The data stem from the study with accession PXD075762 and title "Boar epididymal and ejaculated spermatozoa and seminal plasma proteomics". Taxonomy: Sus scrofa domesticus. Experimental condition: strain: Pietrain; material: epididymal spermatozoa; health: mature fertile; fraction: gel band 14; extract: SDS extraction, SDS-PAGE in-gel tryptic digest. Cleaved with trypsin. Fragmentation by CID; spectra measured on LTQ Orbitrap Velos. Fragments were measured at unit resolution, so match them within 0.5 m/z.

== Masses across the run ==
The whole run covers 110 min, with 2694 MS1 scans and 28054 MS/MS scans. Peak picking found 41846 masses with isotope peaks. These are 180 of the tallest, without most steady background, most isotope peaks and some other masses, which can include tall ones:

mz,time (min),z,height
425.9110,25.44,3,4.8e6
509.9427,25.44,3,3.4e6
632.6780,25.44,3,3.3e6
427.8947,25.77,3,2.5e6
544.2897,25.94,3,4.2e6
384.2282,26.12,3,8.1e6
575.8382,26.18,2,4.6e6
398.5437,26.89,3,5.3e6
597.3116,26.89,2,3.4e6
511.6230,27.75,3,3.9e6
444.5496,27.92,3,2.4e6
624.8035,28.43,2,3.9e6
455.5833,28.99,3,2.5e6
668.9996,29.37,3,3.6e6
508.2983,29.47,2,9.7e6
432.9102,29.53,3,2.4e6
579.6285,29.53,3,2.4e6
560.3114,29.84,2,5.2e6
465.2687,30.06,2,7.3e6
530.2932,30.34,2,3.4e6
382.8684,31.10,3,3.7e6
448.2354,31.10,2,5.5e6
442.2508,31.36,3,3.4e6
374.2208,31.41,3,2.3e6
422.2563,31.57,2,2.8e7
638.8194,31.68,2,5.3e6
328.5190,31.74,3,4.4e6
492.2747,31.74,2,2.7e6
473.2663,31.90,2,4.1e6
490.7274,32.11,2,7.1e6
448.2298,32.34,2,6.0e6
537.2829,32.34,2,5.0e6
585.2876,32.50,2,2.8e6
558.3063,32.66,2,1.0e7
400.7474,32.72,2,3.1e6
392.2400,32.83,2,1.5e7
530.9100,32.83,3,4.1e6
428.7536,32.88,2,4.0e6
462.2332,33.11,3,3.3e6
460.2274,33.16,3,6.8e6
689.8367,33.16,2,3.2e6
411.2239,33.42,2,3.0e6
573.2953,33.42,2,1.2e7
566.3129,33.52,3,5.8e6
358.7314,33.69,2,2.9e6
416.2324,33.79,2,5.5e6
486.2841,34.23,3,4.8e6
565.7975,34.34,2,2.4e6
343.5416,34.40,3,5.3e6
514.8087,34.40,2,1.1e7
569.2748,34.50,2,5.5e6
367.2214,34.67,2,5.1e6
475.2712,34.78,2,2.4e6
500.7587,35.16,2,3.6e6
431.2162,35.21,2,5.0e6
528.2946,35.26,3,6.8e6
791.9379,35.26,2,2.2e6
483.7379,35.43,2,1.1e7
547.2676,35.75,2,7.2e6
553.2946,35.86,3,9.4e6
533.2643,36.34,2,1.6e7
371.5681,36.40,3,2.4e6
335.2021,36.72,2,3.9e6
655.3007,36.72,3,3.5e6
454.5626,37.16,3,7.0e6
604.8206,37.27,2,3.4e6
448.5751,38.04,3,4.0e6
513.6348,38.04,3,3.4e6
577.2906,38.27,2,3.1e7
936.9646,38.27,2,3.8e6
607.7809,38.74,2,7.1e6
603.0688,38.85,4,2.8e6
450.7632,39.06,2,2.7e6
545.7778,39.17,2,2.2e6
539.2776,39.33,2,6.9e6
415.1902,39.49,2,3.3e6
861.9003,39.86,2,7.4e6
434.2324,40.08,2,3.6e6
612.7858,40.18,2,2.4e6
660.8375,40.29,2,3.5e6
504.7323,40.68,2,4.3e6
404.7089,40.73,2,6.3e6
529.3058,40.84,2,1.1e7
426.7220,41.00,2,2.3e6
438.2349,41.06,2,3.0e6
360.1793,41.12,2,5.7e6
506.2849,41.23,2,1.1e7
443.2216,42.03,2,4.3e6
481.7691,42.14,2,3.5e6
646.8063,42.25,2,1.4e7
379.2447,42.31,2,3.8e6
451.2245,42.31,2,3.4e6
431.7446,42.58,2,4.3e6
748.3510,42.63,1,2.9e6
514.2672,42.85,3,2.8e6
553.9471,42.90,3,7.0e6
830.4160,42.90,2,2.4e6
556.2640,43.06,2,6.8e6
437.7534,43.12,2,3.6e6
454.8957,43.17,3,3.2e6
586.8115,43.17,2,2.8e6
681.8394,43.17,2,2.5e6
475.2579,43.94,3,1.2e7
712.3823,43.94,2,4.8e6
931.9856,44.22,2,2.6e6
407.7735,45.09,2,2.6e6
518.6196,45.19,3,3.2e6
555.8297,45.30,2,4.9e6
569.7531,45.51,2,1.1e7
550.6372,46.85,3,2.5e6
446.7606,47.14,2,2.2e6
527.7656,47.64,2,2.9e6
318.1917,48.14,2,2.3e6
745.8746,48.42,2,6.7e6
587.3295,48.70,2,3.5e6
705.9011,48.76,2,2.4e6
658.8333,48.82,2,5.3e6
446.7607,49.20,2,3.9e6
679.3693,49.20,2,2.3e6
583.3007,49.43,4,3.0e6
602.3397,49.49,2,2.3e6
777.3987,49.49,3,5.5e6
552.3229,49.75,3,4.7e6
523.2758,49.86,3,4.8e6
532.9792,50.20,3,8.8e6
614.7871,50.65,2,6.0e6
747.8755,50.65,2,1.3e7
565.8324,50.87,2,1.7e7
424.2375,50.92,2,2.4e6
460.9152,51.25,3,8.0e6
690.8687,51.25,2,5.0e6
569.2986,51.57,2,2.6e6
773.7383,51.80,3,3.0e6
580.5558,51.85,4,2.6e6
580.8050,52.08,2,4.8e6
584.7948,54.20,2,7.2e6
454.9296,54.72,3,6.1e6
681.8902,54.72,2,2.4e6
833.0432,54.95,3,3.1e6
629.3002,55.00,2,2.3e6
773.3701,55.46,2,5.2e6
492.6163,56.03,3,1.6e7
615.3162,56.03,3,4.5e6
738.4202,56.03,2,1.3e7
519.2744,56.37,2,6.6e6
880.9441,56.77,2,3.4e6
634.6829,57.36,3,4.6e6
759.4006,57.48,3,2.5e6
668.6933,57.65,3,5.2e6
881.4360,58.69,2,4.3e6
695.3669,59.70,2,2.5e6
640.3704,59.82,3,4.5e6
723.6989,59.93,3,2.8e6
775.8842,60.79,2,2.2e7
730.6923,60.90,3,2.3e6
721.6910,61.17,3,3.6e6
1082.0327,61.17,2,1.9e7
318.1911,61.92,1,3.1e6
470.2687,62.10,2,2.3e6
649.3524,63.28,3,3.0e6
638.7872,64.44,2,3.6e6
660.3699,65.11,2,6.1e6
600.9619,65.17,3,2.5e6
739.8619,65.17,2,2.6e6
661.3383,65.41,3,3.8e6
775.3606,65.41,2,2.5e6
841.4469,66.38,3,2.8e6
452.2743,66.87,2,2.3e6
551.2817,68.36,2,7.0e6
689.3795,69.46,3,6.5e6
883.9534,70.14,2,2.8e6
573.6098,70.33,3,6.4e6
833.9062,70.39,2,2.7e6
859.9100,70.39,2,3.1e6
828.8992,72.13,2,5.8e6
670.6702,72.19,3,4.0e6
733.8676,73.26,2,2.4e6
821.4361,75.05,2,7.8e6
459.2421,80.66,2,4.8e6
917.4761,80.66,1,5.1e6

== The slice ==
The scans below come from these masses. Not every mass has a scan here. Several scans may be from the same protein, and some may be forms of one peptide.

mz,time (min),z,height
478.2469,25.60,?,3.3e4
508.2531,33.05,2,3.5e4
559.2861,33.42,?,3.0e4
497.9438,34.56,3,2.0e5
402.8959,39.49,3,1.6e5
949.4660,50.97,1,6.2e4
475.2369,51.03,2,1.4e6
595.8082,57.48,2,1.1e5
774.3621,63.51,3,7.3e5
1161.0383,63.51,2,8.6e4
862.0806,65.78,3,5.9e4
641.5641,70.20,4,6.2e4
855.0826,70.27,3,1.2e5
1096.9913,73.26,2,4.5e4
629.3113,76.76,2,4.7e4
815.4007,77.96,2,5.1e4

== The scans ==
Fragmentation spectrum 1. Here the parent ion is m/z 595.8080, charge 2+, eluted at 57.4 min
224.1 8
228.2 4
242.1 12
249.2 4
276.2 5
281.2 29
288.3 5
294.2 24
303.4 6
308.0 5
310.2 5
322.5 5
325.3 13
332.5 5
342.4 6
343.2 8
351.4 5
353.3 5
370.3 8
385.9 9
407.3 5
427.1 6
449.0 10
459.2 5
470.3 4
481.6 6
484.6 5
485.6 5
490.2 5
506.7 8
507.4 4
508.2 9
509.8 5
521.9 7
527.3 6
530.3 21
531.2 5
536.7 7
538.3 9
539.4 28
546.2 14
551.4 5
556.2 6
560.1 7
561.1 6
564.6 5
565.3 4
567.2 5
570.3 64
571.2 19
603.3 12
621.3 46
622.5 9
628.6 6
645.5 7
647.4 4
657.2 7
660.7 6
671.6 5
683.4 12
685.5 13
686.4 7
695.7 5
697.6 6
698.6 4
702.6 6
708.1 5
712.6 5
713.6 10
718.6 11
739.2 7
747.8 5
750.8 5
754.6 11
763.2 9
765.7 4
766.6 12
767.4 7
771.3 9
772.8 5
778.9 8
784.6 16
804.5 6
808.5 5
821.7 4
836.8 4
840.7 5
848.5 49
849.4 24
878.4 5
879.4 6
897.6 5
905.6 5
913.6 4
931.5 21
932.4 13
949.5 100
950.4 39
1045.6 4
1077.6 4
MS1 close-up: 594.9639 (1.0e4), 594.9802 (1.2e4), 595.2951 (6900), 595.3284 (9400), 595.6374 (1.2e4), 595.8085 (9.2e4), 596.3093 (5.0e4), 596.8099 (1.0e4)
Top hit: (ac)-AKTYDYLFK (99%)
Annotation:
294.2 → y2
407.3 → y3
570.3 → y4
685.5 → y5
848.5 → y6
949.5 → y7
1077.6 → y8
539.4 → y8^2+
242.1 → b2
343.2 → b3
621.3 → b5
784.6 → b6
897.6 → b7
276.2 → y2-18
931.5 → y7-18
224.1 → b2-18
325.3 → b3-18
603.3 → b5-18
879.4 → b7-18
571.2 → y4 13C
622.5 → b5 13C
686.4 → y5 13C
849.4 → y6 13C
932.4 → y7-18 13C
950.4 → y7 13C

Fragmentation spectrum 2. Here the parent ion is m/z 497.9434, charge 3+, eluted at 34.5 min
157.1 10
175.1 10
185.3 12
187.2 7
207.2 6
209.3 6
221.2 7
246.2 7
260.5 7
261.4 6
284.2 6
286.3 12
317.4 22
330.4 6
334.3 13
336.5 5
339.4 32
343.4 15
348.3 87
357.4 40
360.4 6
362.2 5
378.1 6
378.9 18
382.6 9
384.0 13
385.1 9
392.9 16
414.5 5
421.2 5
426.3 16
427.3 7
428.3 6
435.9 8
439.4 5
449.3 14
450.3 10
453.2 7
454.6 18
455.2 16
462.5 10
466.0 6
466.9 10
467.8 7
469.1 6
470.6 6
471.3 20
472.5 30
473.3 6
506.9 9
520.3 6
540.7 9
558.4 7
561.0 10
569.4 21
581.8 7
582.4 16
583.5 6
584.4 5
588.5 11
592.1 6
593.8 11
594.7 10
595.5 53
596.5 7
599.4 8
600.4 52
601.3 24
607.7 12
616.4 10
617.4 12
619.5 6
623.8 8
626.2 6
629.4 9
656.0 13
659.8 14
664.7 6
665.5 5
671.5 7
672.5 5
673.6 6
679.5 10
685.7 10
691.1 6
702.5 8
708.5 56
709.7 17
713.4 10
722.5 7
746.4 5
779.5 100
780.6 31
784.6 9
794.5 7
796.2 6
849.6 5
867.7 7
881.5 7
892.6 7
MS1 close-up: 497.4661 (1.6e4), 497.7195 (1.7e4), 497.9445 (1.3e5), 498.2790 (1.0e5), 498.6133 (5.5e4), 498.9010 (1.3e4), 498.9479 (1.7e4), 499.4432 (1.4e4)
Top hit: ERGEKLAIDYGIK (50%); ERGEKLALDYGIK (50%)
Mass alone cannot separate the I and L versions.
Annotation (top candidate):
260.5 → y2
317.4 → y3
595.5 → y5
708.5 → y6
779.5 → y7
892.6 → y8
286.3 → b2
343.4 → b3
472.5 → b4
600.4 → b5
713.4 → b6
357.4 → b6^2+
784.6 → b7
506.9 → b9^2+
588.5 → b10^2+
462.5 → y4-18
582.4 → b5-18
348.3 → b6-18^2+
384.0 → b7-18^2+ or y10^3+
392.9 → b7^2+ or b10^3+
455.2 → y12^3+ or b4-17
473.3 → b4 13C
596.5 → y5 13C
601.3 → b5 13C
709.7 → y6 13C
780.6 → y7 13C

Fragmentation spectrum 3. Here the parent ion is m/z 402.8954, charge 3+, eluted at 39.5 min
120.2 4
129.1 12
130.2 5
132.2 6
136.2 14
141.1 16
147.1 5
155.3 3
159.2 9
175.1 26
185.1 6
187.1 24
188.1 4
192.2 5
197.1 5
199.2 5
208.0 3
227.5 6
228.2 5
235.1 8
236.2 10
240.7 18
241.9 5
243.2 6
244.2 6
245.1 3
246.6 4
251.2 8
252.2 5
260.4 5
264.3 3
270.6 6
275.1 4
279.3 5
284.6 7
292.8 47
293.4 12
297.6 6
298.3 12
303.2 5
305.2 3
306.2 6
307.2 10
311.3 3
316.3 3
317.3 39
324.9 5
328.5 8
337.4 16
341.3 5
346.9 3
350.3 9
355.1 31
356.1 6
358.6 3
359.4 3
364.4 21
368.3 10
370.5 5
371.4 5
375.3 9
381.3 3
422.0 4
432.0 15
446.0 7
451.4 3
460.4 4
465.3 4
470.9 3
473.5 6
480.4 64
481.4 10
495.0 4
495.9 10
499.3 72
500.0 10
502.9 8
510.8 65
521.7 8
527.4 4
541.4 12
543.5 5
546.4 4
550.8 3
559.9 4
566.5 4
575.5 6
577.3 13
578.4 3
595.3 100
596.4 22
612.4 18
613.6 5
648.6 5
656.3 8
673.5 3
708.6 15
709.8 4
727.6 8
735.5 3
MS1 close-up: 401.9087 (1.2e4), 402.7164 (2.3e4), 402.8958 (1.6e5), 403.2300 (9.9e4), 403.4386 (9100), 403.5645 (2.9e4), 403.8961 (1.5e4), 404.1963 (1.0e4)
Top hit: GEKLAIDYGIK (50%); GEKLALDYGIK (50%)
Mass alone cannot separate the I and L versions.
Annotation (top candidate):
147.1 → y1
317.3 → y3
480.4 → y4
240.7 → y4^2+
595.3 → y5
355.1 → y6^2+
510.8 → y9^2+
187.1 → b2
499.3 → b5
612.4 → b6
727.6 → b7
364.4 → b7^2+
129.1 → y1-18
577.3 → y5-18
159.2 → y3^2+ or a2
136.2 → immonium Y
481.4 → y4 13C
578.4 → y5-18 13C
596.4 → y5 13C

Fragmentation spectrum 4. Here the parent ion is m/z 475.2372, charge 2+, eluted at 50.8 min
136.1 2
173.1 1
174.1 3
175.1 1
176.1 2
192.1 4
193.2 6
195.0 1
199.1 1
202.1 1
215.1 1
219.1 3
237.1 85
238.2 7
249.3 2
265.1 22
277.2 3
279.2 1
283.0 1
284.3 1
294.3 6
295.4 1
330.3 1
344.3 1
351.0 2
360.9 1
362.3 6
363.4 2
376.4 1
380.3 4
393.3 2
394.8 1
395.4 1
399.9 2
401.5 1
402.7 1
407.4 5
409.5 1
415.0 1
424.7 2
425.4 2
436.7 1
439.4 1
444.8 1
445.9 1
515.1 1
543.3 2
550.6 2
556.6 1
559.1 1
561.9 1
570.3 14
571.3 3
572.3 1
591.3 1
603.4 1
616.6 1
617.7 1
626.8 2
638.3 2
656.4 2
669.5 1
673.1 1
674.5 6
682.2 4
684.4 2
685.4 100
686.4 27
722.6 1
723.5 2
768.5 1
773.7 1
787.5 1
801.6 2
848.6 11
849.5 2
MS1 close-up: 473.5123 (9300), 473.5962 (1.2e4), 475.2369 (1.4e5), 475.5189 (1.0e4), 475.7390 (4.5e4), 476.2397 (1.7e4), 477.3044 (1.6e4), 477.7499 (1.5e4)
Compared with scan 1, this peptide measures about 241.14 Da lighter. Recurring here: scan 1's y2, y3, y4, y5 and y6. Shifted by that mass: that scan's b5 to 380.3 (b3 here), b6 to 543.3 (b4 here), b7 to 656.4 (b5 here).
Top hit: TYDYLFK (99%)
Annotation:
294.3 → y2
407.4 → y3
570.3 → y4
685.4 → y5
848.6 → y6
265.1 → b2
380.3 → b3
543.3 → b4
656.4 → b5
362.3 → b3-18
237.1 → a2
136.1 → immonium Y
363.4 → b3-18 13C
571.3 → y4 13C
686.4 → y5 13C
849.5 → y6 13C

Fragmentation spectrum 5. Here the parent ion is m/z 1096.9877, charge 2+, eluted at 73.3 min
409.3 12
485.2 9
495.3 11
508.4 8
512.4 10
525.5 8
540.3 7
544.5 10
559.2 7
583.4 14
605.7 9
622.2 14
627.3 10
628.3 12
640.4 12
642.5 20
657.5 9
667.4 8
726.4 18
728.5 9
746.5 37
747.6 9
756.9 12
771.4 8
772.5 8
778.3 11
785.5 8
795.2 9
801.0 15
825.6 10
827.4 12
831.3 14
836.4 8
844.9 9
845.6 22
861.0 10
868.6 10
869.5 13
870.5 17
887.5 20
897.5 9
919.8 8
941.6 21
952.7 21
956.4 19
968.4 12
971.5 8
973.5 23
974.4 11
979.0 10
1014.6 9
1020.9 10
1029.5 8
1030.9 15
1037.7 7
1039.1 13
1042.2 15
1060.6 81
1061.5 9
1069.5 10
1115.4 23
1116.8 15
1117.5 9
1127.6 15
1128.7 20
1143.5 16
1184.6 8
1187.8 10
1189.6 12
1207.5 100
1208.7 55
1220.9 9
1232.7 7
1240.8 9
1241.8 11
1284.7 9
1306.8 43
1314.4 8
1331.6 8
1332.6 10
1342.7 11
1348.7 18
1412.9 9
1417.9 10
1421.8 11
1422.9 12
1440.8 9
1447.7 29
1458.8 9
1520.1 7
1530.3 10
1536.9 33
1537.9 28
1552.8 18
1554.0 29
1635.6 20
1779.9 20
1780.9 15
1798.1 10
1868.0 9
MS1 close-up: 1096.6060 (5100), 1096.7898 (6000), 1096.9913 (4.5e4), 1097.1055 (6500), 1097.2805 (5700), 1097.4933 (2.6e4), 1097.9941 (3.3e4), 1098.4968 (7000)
Top hit: VNAEGSVDDVFSQVC(cam)THLDT (99%)
Annotation:
485.2 → y4
746.5 → y6
845.6 → y7
973.5 → y8
1060.6 → y9
1207.5 → y10
1306.8 → y11
1421.8 → y12
1536.9 → y13
1635.6 → y14
1779.9 → y16
657.5 → b7
772.5 → b8
887.5 → b9
1348.7 → b13
1447.7 → b14
1037.7 → b19^2+
827.4 → y7-18
956.4 → y8-17
1189.6 → y10-18
540.3 → b6-18
640.4 → b7-17
869.5 → b9-18
870.5 → b9-17
1331.6 → b13-17
747.6 → y6 13C
974.4 → y8 13C
1061.5 → y9 13C
1208.7 → y10 13C
1422.9 → y12 13C
1537.9 → y13 13C
1780.9 → y16 13C

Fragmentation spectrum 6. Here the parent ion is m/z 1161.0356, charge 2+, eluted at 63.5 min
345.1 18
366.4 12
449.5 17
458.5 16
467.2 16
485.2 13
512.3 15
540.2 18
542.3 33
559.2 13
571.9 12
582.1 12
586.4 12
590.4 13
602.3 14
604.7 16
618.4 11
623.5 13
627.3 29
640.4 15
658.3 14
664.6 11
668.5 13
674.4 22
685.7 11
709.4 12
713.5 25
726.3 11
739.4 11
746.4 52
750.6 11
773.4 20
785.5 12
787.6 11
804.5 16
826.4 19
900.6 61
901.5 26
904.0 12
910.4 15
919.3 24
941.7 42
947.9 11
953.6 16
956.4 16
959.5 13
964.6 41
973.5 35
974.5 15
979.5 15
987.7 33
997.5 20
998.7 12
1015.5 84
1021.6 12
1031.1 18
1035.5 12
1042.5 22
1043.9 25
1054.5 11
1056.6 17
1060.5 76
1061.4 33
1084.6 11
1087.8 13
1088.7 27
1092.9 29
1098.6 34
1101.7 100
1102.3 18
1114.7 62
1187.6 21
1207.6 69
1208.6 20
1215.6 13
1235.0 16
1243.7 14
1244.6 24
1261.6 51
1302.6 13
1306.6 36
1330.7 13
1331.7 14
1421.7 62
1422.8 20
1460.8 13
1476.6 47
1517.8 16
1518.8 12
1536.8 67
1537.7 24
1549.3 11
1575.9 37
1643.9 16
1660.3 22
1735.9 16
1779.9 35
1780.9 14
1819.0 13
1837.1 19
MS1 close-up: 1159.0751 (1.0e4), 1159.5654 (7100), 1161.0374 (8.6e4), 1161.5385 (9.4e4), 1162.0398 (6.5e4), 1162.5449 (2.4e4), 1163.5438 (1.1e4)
Against scan 5, the neutral mass is about 128.10 Da heavier. The peaks in common include that scan's y6, y8, y9, y10, y11, y12, y13 and y16. Moved by the same mass: that scan's b7 to 785.5 (b8 here), b8 to 900.6 (b9 here), b9 to 1015.5 (b10 here), b13 to 1476.6 (b14 here), b14 to 1575.9 (b15 here).
Top hit: KVNAEGSVDDVFSQVC(cam)THLDT (99%)
Annotation:
485.2 → y4
586.4 → y5
746.4 → y6
973.5 → y8
1060.5 → y9
1207.6 → y10
1306.6 → y11
1421.7 → y12
1536.8 → y13
1779.9 → y16
542.3 → b5
785.5 → b8
900.6 → b9
1015.5 → b10
1114.7 → b11
1261.6 → b12
1476.6 → b14
1575.9 → b15
1735.9 → b16
1837.1 → b17
987.7 → b18^2+
1101.7 → b20^2+
467.2 → y4-18
956.4 → y8-17
1042.5 → y9-18
668.5 → b7-18
997.5 → b10-18
1243.7 → b12-18
1244.6 → b12-17
1330.7 → b13-18
1331.7 → b13-17
1819.0 → b17-18
901.5 → b9 13C
974.5 → y8 13C
1061.4 → y9 13C
1208.6 → y10 13C
1422.8 → y12 13C
1537.7 → y13 13C
1780.9 → y16 13C

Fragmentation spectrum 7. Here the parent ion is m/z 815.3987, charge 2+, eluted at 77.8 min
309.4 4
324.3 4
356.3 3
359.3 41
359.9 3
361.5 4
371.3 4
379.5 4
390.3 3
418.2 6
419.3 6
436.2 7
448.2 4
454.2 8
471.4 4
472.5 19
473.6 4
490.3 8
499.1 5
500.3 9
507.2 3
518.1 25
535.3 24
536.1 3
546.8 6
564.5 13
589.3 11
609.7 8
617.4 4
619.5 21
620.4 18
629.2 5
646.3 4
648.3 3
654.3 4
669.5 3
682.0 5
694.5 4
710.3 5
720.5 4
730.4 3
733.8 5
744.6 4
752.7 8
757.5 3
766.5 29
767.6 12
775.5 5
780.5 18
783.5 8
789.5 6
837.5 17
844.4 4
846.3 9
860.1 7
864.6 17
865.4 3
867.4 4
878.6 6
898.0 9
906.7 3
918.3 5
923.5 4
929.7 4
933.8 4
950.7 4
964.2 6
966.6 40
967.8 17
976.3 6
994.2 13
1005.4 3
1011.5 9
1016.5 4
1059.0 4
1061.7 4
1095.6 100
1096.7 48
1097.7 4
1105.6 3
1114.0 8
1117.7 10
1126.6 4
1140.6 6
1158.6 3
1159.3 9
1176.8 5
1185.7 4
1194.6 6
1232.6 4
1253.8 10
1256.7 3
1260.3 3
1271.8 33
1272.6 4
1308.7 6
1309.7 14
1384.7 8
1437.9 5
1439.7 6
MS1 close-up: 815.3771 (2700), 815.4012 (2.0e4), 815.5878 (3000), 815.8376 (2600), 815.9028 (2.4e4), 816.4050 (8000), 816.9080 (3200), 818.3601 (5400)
Top hit: SSM(ox)NVEEAFFILAR (99%)
Annotation:
359.3 → y3
472.5 → y4
619.5 → y5
766.5 → y6
837.5 → y7
966.6 → y8
1095.6 → y9
1194.6 → y10
1308.7 → y11
436.2 → b4
535.3 → b5
864.6 → b8
1011.5 → b9
1158.6 → b10
1271.8 → b11
1384.7 → b12
454.2 → y4-18
1176.8 → y10-18
418.2 → b4-18
518.1 → b5-17
646.3 → b6-18
775.5 → b7-18
846.3 → b8-18
1140.6 → b10-18
1253.8 → b11-18
473.6 → y4 13C
536.1 → b5 13C
767.6 → y6 13C
1096.7 → y9 13C
1272.6 → b11 13C

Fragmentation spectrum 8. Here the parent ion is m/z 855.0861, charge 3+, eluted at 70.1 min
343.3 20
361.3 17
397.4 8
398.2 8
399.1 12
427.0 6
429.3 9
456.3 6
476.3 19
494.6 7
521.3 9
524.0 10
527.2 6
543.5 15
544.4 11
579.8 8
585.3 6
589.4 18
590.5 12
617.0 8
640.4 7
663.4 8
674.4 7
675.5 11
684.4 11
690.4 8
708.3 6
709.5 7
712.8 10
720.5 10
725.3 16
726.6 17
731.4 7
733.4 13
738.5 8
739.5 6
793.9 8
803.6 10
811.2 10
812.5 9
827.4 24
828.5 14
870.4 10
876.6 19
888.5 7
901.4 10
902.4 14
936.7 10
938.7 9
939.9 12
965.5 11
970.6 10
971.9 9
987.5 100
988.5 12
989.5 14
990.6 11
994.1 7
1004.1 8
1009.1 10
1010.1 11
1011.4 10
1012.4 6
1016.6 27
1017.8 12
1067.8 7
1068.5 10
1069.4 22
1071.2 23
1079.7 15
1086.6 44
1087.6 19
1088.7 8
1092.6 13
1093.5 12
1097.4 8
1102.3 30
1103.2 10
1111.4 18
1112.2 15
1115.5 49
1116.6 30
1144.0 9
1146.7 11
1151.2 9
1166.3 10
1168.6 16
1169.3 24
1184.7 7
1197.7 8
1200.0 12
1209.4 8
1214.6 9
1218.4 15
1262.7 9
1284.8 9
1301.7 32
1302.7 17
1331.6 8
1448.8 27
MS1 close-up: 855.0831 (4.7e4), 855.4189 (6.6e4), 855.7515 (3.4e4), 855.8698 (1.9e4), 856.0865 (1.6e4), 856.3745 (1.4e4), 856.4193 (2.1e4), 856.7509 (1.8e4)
Top hit: KVN(deam)AEGSVDDVFSQVC(cam)THLDTLK (85%)
Annotation:
361.3 → y3
476.3 → y4
589.4 → y5
726.6 → y6
827.4 → y7
987.5 → y8
494.6 → y8^2+
1086.6 → y9
1214.6 → y10
1301.7 → y11
1448.8 → y12
725.3 → y12^2+
1011.4 → y18^2+
1111.4 → y20^2+
1168.6 → y21^2+
1218.4 → y22^2+
343.3 → b3
901.4 → b9
1016.6 → b10
1115.5 → b11
1262.7 → b12
675.5 → b13^2+
708.3 → y6-18
709.5 → y6-17
1102.3 → b20^2+ or y20-18^2+
1209.4 → b22^2+ or y22-18^2+
828.5 → y7 13C
988.5 → y8 13C
1087.6 → y9 13C
1116.6 → b11 13C
1302.7 → y11 13C

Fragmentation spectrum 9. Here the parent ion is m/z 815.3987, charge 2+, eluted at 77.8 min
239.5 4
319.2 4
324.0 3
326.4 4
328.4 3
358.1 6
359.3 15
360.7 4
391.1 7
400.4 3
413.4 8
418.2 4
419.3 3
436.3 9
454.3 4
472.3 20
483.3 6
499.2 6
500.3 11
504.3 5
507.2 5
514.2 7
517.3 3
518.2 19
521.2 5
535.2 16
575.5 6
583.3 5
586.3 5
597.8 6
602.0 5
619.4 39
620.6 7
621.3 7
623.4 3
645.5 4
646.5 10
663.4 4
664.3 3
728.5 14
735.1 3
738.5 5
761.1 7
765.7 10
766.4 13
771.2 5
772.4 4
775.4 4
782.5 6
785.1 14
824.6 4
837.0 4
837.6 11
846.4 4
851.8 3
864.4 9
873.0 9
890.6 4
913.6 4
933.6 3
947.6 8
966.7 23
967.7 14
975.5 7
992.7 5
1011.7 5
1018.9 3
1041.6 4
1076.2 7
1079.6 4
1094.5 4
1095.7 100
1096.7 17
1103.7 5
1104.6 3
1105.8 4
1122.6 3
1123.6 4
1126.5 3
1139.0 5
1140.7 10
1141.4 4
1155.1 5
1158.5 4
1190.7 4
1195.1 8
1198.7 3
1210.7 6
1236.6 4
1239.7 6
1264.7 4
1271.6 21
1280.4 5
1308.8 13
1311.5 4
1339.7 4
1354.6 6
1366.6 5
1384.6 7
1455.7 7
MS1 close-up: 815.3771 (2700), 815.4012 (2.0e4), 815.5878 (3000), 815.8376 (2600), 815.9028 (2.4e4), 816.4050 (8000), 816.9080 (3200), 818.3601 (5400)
Same precursor as scan 7 and at about the same time. Recurring here: scan 7's y3, y4, y5, y6, y7, y8, y9 and y11.
Top hit: SSM(ox)NVEEAFFILAR (99%)
Annotation:
359.3 → y3
472.3 → y4
619.4 → y5
766.4 → y6
837.6 → y7
966.7 → y8
1095.7 → y9
1308.8 → y11
728.5 → y12^2+
436.3 → b4
535.2 → b5
864.4 → b8
1011.7 → b9
1158.5 → b10
1271.6 → b11
1384.6 → b12
418.2 → b4-18
517.3 → b5-18
518.2 → b5-17
646.5 → b6-18
775.4 → b7-18
846.4 → b8-18
1140.7 → b10-18
1141.4 → b10-17
1366.6 → b12-18
507.2 → a5
967.7 → y8 13C
1096.7 → y9 13C

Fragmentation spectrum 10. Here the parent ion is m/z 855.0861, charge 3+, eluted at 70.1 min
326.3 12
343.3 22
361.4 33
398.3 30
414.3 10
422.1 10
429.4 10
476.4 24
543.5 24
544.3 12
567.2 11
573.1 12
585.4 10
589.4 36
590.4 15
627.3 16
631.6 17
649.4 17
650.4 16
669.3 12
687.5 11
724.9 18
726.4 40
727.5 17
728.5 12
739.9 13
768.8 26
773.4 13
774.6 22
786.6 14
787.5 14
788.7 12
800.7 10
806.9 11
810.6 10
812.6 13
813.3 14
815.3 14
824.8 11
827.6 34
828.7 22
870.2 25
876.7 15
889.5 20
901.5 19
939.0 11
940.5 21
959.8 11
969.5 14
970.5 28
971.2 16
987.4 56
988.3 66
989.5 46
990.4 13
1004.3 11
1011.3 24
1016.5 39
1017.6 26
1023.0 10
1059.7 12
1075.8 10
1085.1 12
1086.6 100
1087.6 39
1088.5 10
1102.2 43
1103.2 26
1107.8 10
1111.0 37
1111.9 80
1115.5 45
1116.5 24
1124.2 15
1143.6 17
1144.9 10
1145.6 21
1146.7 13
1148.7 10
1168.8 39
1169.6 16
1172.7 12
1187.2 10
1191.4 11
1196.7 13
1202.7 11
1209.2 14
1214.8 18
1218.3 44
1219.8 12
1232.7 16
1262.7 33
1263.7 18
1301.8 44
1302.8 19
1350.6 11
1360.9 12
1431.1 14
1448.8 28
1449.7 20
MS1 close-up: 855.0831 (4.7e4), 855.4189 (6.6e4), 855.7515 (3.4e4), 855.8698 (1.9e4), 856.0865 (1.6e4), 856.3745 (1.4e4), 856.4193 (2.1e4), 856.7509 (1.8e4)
Same precursor as scan 8 and at about the same time. Shared peaks include that scan's y10, y11, y12, y12^2+, y18^2+, y20^2+, y21^2+ and y22^2+.
Top hit: KVN(deam)AEGSVDDVFSQVC(cam)THLDTLK (98%)
Annotation:
361.4 → y3
476.4 → y4
589.4 → y5
726.4 → y6
827.6 → y7
987.4 → y8
1086.6 → y9
1214.8 → y10
1301.8 → y11
1448.8 → y12
724.9 → y12^2+
774.6 → y13^2+
889.5 → y15^2+
939.0 → y16^2+
1011.3 → y18^2+
1075.8 → y19^2+
1111.0 → y20^2+
1168.8 → y21^2+
1218.3 → y22^2+
343.3 → b3
414.3 → b4
687.5 → b7
786.6 → b8
901.5 → b9
1016.5 → b10
1115.5 → b11
1262.7 → b12
988.3 → b18^2+
1102.2 → b20^2+
969.5 → y8-18
970.5 → y8-17
1209.2 → b22^2+ or y22-18^2+
590.4 → y5 13C
727.5 → y6 13C
828.7 → y7 13C
1017.6 → b10 13C
1087.6 → y9 13C
1116.5 → b11 13C
1263.7 → b12 13C
1302.8 → y11 13C
1449.7 → y12 13C

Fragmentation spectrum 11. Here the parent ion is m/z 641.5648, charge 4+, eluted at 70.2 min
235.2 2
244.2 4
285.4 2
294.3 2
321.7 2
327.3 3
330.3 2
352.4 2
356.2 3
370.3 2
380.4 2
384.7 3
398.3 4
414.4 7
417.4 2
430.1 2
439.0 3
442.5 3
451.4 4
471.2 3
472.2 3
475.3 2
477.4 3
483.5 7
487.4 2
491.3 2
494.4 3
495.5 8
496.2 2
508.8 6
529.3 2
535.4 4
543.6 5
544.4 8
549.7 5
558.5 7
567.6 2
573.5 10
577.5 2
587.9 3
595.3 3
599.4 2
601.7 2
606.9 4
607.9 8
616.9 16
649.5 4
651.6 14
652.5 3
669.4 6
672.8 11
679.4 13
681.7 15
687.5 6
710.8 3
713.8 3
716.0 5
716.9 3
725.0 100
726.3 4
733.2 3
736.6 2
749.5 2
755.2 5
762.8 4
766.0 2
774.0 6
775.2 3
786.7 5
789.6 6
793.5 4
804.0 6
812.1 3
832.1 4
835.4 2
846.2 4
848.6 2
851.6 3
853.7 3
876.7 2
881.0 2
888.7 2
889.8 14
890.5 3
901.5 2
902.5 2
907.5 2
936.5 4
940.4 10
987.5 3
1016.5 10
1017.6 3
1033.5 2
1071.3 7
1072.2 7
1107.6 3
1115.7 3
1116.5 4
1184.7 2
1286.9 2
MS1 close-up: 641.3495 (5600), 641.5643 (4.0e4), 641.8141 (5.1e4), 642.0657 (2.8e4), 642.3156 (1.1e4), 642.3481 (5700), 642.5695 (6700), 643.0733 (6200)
Same neutral mass as scan 8, at another charge and at about the same time. Recurring here: that scan's b9, b10, b11 and y12^2+.
Top hit: KVN(deam)AEGSVDDVFSQVC(cam)THLDTLK (75%)
Annotation:
607.9 → y10^2+
651.6 → y11^2+
725.0 → y12^2+
889.8 → y15^2+
687.5 → b7
901.5 → b9
1016.5 → b10
1115.7 → b11
1017.6 → b10 13C

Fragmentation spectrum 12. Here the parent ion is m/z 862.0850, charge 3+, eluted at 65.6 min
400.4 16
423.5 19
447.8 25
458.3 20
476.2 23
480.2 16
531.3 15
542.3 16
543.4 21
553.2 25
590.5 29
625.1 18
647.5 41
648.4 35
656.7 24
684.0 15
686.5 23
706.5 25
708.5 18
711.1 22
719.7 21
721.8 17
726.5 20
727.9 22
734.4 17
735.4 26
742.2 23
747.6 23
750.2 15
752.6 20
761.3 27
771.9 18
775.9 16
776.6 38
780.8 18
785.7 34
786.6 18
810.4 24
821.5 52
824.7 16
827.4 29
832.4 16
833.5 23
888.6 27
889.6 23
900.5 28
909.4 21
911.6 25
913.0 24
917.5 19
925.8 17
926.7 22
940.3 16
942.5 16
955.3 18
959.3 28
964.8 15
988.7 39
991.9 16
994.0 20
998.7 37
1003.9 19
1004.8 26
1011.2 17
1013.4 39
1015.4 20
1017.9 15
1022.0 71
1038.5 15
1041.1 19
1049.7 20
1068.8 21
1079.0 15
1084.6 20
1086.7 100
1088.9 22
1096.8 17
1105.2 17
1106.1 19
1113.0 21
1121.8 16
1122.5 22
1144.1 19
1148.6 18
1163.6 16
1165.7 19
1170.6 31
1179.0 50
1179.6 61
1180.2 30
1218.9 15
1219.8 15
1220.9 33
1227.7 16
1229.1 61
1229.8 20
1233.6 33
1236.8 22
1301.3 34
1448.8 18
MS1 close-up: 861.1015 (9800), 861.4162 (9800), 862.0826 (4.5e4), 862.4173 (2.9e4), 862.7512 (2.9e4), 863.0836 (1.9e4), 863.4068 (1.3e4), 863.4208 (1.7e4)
Against scan 8, this peptide measures about 21.00 Da heavier. The peaks in common include that scan's y4, y6, y7 and y12. Moved by the same mass, divided by the ion's charge: scan 8's y18^2+ to 1022.0, y21^2+ to 1179.0, y22^2+ to 1229.1.
Top hit: KVNAEGSVDDVFSQVC(cam)THLDTLK and a sodium ion in place of a proton (+21.982 Da), position not fixed by the fragments (90%)
Annotation:
476.2 → y4
726.5 → y6
827.4 → y7
1448.8 → y12
900.5 → y15^2+
1022.0 → y18^2+
1179.0 → y21^2+
1229.1 → y22^2+
542.3 → b5
785.7 → b8
998.7 → b18^2+
458.3 → y4-18
1086.7 → y9 or y19^2+
786.6 → b8 13C

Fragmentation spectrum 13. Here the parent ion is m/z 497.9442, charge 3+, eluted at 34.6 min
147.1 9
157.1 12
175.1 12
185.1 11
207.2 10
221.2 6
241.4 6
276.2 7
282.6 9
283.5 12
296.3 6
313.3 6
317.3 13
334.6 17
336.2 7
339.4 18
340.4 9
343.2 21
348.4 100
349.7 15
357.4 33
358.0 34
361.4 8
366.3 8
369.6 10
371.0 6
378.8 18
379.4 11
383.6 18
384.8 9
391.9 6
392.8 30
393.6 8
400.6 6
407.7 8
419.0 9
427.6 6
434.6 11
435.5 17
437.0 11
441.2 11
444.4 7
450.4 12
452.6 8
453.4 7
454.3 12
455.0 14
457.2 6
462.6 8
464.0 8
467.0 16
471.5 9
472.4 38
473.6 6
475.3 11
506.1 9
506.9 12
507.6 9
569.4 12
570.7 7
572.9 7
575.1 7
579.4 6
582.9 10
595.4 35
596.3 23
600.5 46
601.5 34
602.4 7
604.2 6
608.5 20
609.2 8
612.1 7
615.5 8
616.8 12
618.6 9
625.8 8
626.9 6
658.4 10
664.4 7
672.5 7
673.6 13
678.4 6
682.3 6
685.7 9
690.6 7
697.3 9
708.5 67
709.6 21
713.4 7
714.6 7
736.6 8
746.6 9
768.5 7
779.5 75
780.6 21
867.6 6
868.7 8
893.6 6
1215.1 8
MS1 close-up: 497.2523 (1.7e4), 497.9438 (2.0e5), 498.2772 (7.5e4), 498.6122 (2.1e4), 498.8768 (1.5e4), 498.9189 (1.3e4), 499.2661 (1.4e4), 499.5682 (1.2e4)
Top hit: ERGEKLAIDYGIK (50%); ERGEKLALDYGIK (50%)
Mass alone cannot separate the I and L versions.
Annotation (top candidate):
147.1 → y1
317.3 → y3
595.4 → y5
708.5 → y6
779.5 → y7
604.2 → y11^2+
343.2 → b3
472.4 → b4
600.5 → b5
713.4 → b6
357.4 → b6^2+
506.9 → b9^2+
616.8 → b11^2+
454.3 → b4-18
348.4 → b6-18^2+
579.4 → b10-18^2+
664.4 → b12-18^2+
392.8 → b7^2+ or b10^3+
709.6 → y6 13C
780.6 → y7 13C

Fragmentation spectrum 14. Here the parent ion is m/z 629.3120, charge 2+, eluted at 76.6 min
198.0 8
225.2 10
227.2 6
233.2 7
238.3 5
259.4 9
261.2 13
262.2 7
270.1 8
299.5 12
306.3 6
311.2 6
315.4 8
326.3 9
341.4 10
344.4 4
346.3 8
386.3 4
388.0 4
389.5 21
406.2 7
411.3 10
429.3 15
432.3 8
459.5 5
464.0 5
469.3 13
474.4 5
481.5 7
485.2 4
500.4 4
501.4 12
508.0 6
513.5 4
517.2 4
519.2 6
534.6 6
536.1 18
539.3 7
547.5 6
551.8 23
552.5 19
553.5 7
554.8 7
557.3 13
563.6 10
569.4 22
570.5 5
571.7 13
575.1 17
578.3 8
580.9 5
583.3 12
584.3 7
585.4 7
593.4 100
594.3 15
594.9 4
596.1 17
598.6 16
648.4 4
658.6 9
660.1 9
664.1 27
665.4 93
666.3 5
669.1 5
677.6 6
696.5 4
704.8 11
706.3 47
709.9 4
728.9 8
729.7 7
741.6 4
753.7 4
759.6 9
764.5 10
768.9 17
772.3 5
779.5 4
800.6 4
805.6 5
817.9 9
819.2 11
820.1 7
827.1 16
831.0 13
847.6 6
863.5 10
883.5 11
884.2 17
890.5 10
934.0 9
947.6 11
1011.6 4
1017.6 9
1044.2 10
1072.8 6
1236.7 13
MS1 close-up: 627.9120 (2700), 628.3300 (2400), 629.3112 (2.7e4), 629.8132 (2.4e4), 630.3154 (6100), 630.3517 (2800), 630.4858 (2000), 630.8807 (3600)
Top hit: LFQYLGPADAY (99%)
Annotation:
536.1 → y5
593.4 → y6
706.3 → y7
261.2 → b2
389.5 → b3
552.5 → b4
665.4 → b5
890.5 → b8
648.4 → b5-17
233.2 → a2
553.5 → b4 13C
594.3 → y6 13C
666.3 → b5 13C

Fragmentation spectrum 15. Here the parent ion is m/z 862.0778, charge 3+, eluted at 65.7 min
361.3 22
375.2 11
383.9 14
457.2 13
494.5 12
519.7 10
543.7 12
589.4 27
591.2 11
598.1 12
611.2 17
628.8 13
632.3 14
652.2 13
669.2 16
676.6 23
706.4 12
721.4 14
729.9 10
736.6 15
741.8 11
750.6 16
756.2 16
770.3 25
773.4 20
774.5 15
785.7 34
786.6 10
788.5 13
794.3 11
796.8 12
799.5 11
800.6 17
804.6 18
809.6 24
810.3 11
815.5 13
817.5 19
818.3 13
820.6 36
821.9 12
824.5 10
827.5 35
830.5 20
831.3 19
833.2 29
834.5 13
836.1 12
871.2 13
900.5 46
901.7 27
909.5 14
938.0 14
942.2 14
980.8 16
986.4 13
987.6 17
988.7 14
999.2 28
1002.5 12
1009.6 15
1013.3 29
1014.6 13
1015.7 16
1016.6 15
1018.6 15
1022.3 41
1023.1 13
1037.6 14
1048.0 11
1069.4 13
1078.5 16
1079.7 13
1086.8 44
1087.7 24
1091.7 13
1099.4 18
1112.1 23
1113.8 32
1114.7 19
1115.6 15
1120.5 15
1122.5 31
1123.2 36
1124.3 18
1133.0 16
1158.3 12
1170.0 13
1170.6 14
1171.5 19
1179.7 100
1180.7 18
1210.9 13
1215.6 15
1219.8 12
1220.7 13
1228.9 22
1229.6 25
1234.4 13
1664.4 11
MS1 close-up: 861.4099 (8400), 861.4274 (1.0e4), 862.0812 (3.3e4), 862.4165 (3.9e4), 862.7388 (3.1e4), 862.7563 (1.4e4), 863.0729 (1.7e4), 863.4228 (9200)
Same precursor as scan 12 and at about the same time. A modification may sit on another residue here, which would move the fragments between the two sites. The peaks in common include that scan's y7, y18^2+ and y22^2+.
Top hit: KVNAEGSVDDVFSQVC(cam)THLDTLK with a sodium ion in place of a proton (+21.982 Da); the site is not settled (90%)
Annotation:
361.3 → y3
589.4 → y5
827.5 → y7
987.6 → y8
1022.3 → y18^2+
1122.5 → y20^2+
1228.9 → y22^2+
1037.6 → b10
799.5 → b15^2+
809.6 → y7-18
900.5 → b9 or y15^2+
1086.8 → y19^2+ or y9
1219.8 → b22^2+ or y22-18^2+

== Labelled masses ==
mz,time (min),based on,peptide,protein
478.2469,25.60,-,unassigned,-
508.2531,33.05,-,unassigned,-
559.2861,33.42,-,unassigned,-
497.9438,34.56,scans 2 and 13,ERGEKLAIDYGIK (I or L uncertain),RAB8B
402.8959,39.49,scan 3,GEKLAIDYGIK (I or L uncertain),RAB8B
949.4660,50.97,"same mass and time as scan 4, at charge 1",TYDYLFK,RAB8B
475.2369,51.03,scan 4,TYDYLFK,RAB8B
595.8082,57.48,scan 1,(ac)-AKTYDYLFK,RAB8B
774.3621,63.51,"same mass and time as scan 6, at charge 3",KVNAEGSVDDVFSQVC(cam)THLDT,AK1
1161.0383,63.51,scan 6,KVNAEGSVDDVFSQVC(cam)THLDT,AK1
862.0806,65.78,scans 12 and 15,KVNAEGSVDDVFSQVC(cam)THLDTLK + a sodium ion in place of a proton (+21.982 Da) (site open),AK1
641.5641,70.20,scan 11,KVN(deam)AEGSVDDVFSQVC(cam)THLDTLK (uncertain),"AK1, if the peptide is right"
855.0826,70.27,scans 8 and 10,KVN(deam)AEGSVDDVFSQVC(cam)THLDTLK,AK1
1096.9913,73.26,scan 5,VNAEGSVDDVFSQVC(cam)THLDT,AK1
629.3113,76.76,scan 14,LFQYLGPADAY,INPP1
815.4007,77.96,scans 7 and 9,SSM(ox)NVEEAFFILAR,RAB8B

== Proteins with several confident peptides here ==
- Scans 1, 2, 3, 4, 7, 9 and 13: 5 peptides of small monomeric GTPase (RAB8B, A0A0B8RVJ8). These scans cover residues 2-10, 134-146 and 154-167 of its 207 residues.
- Scans 5, 6, 8, 10, 12 and 15: 3 peptides of Adenylate kinase isoenzyme 1 (AK1, P00571). These scans cover residues 172-194 of its 194 residues. Scan 11 may belong here too.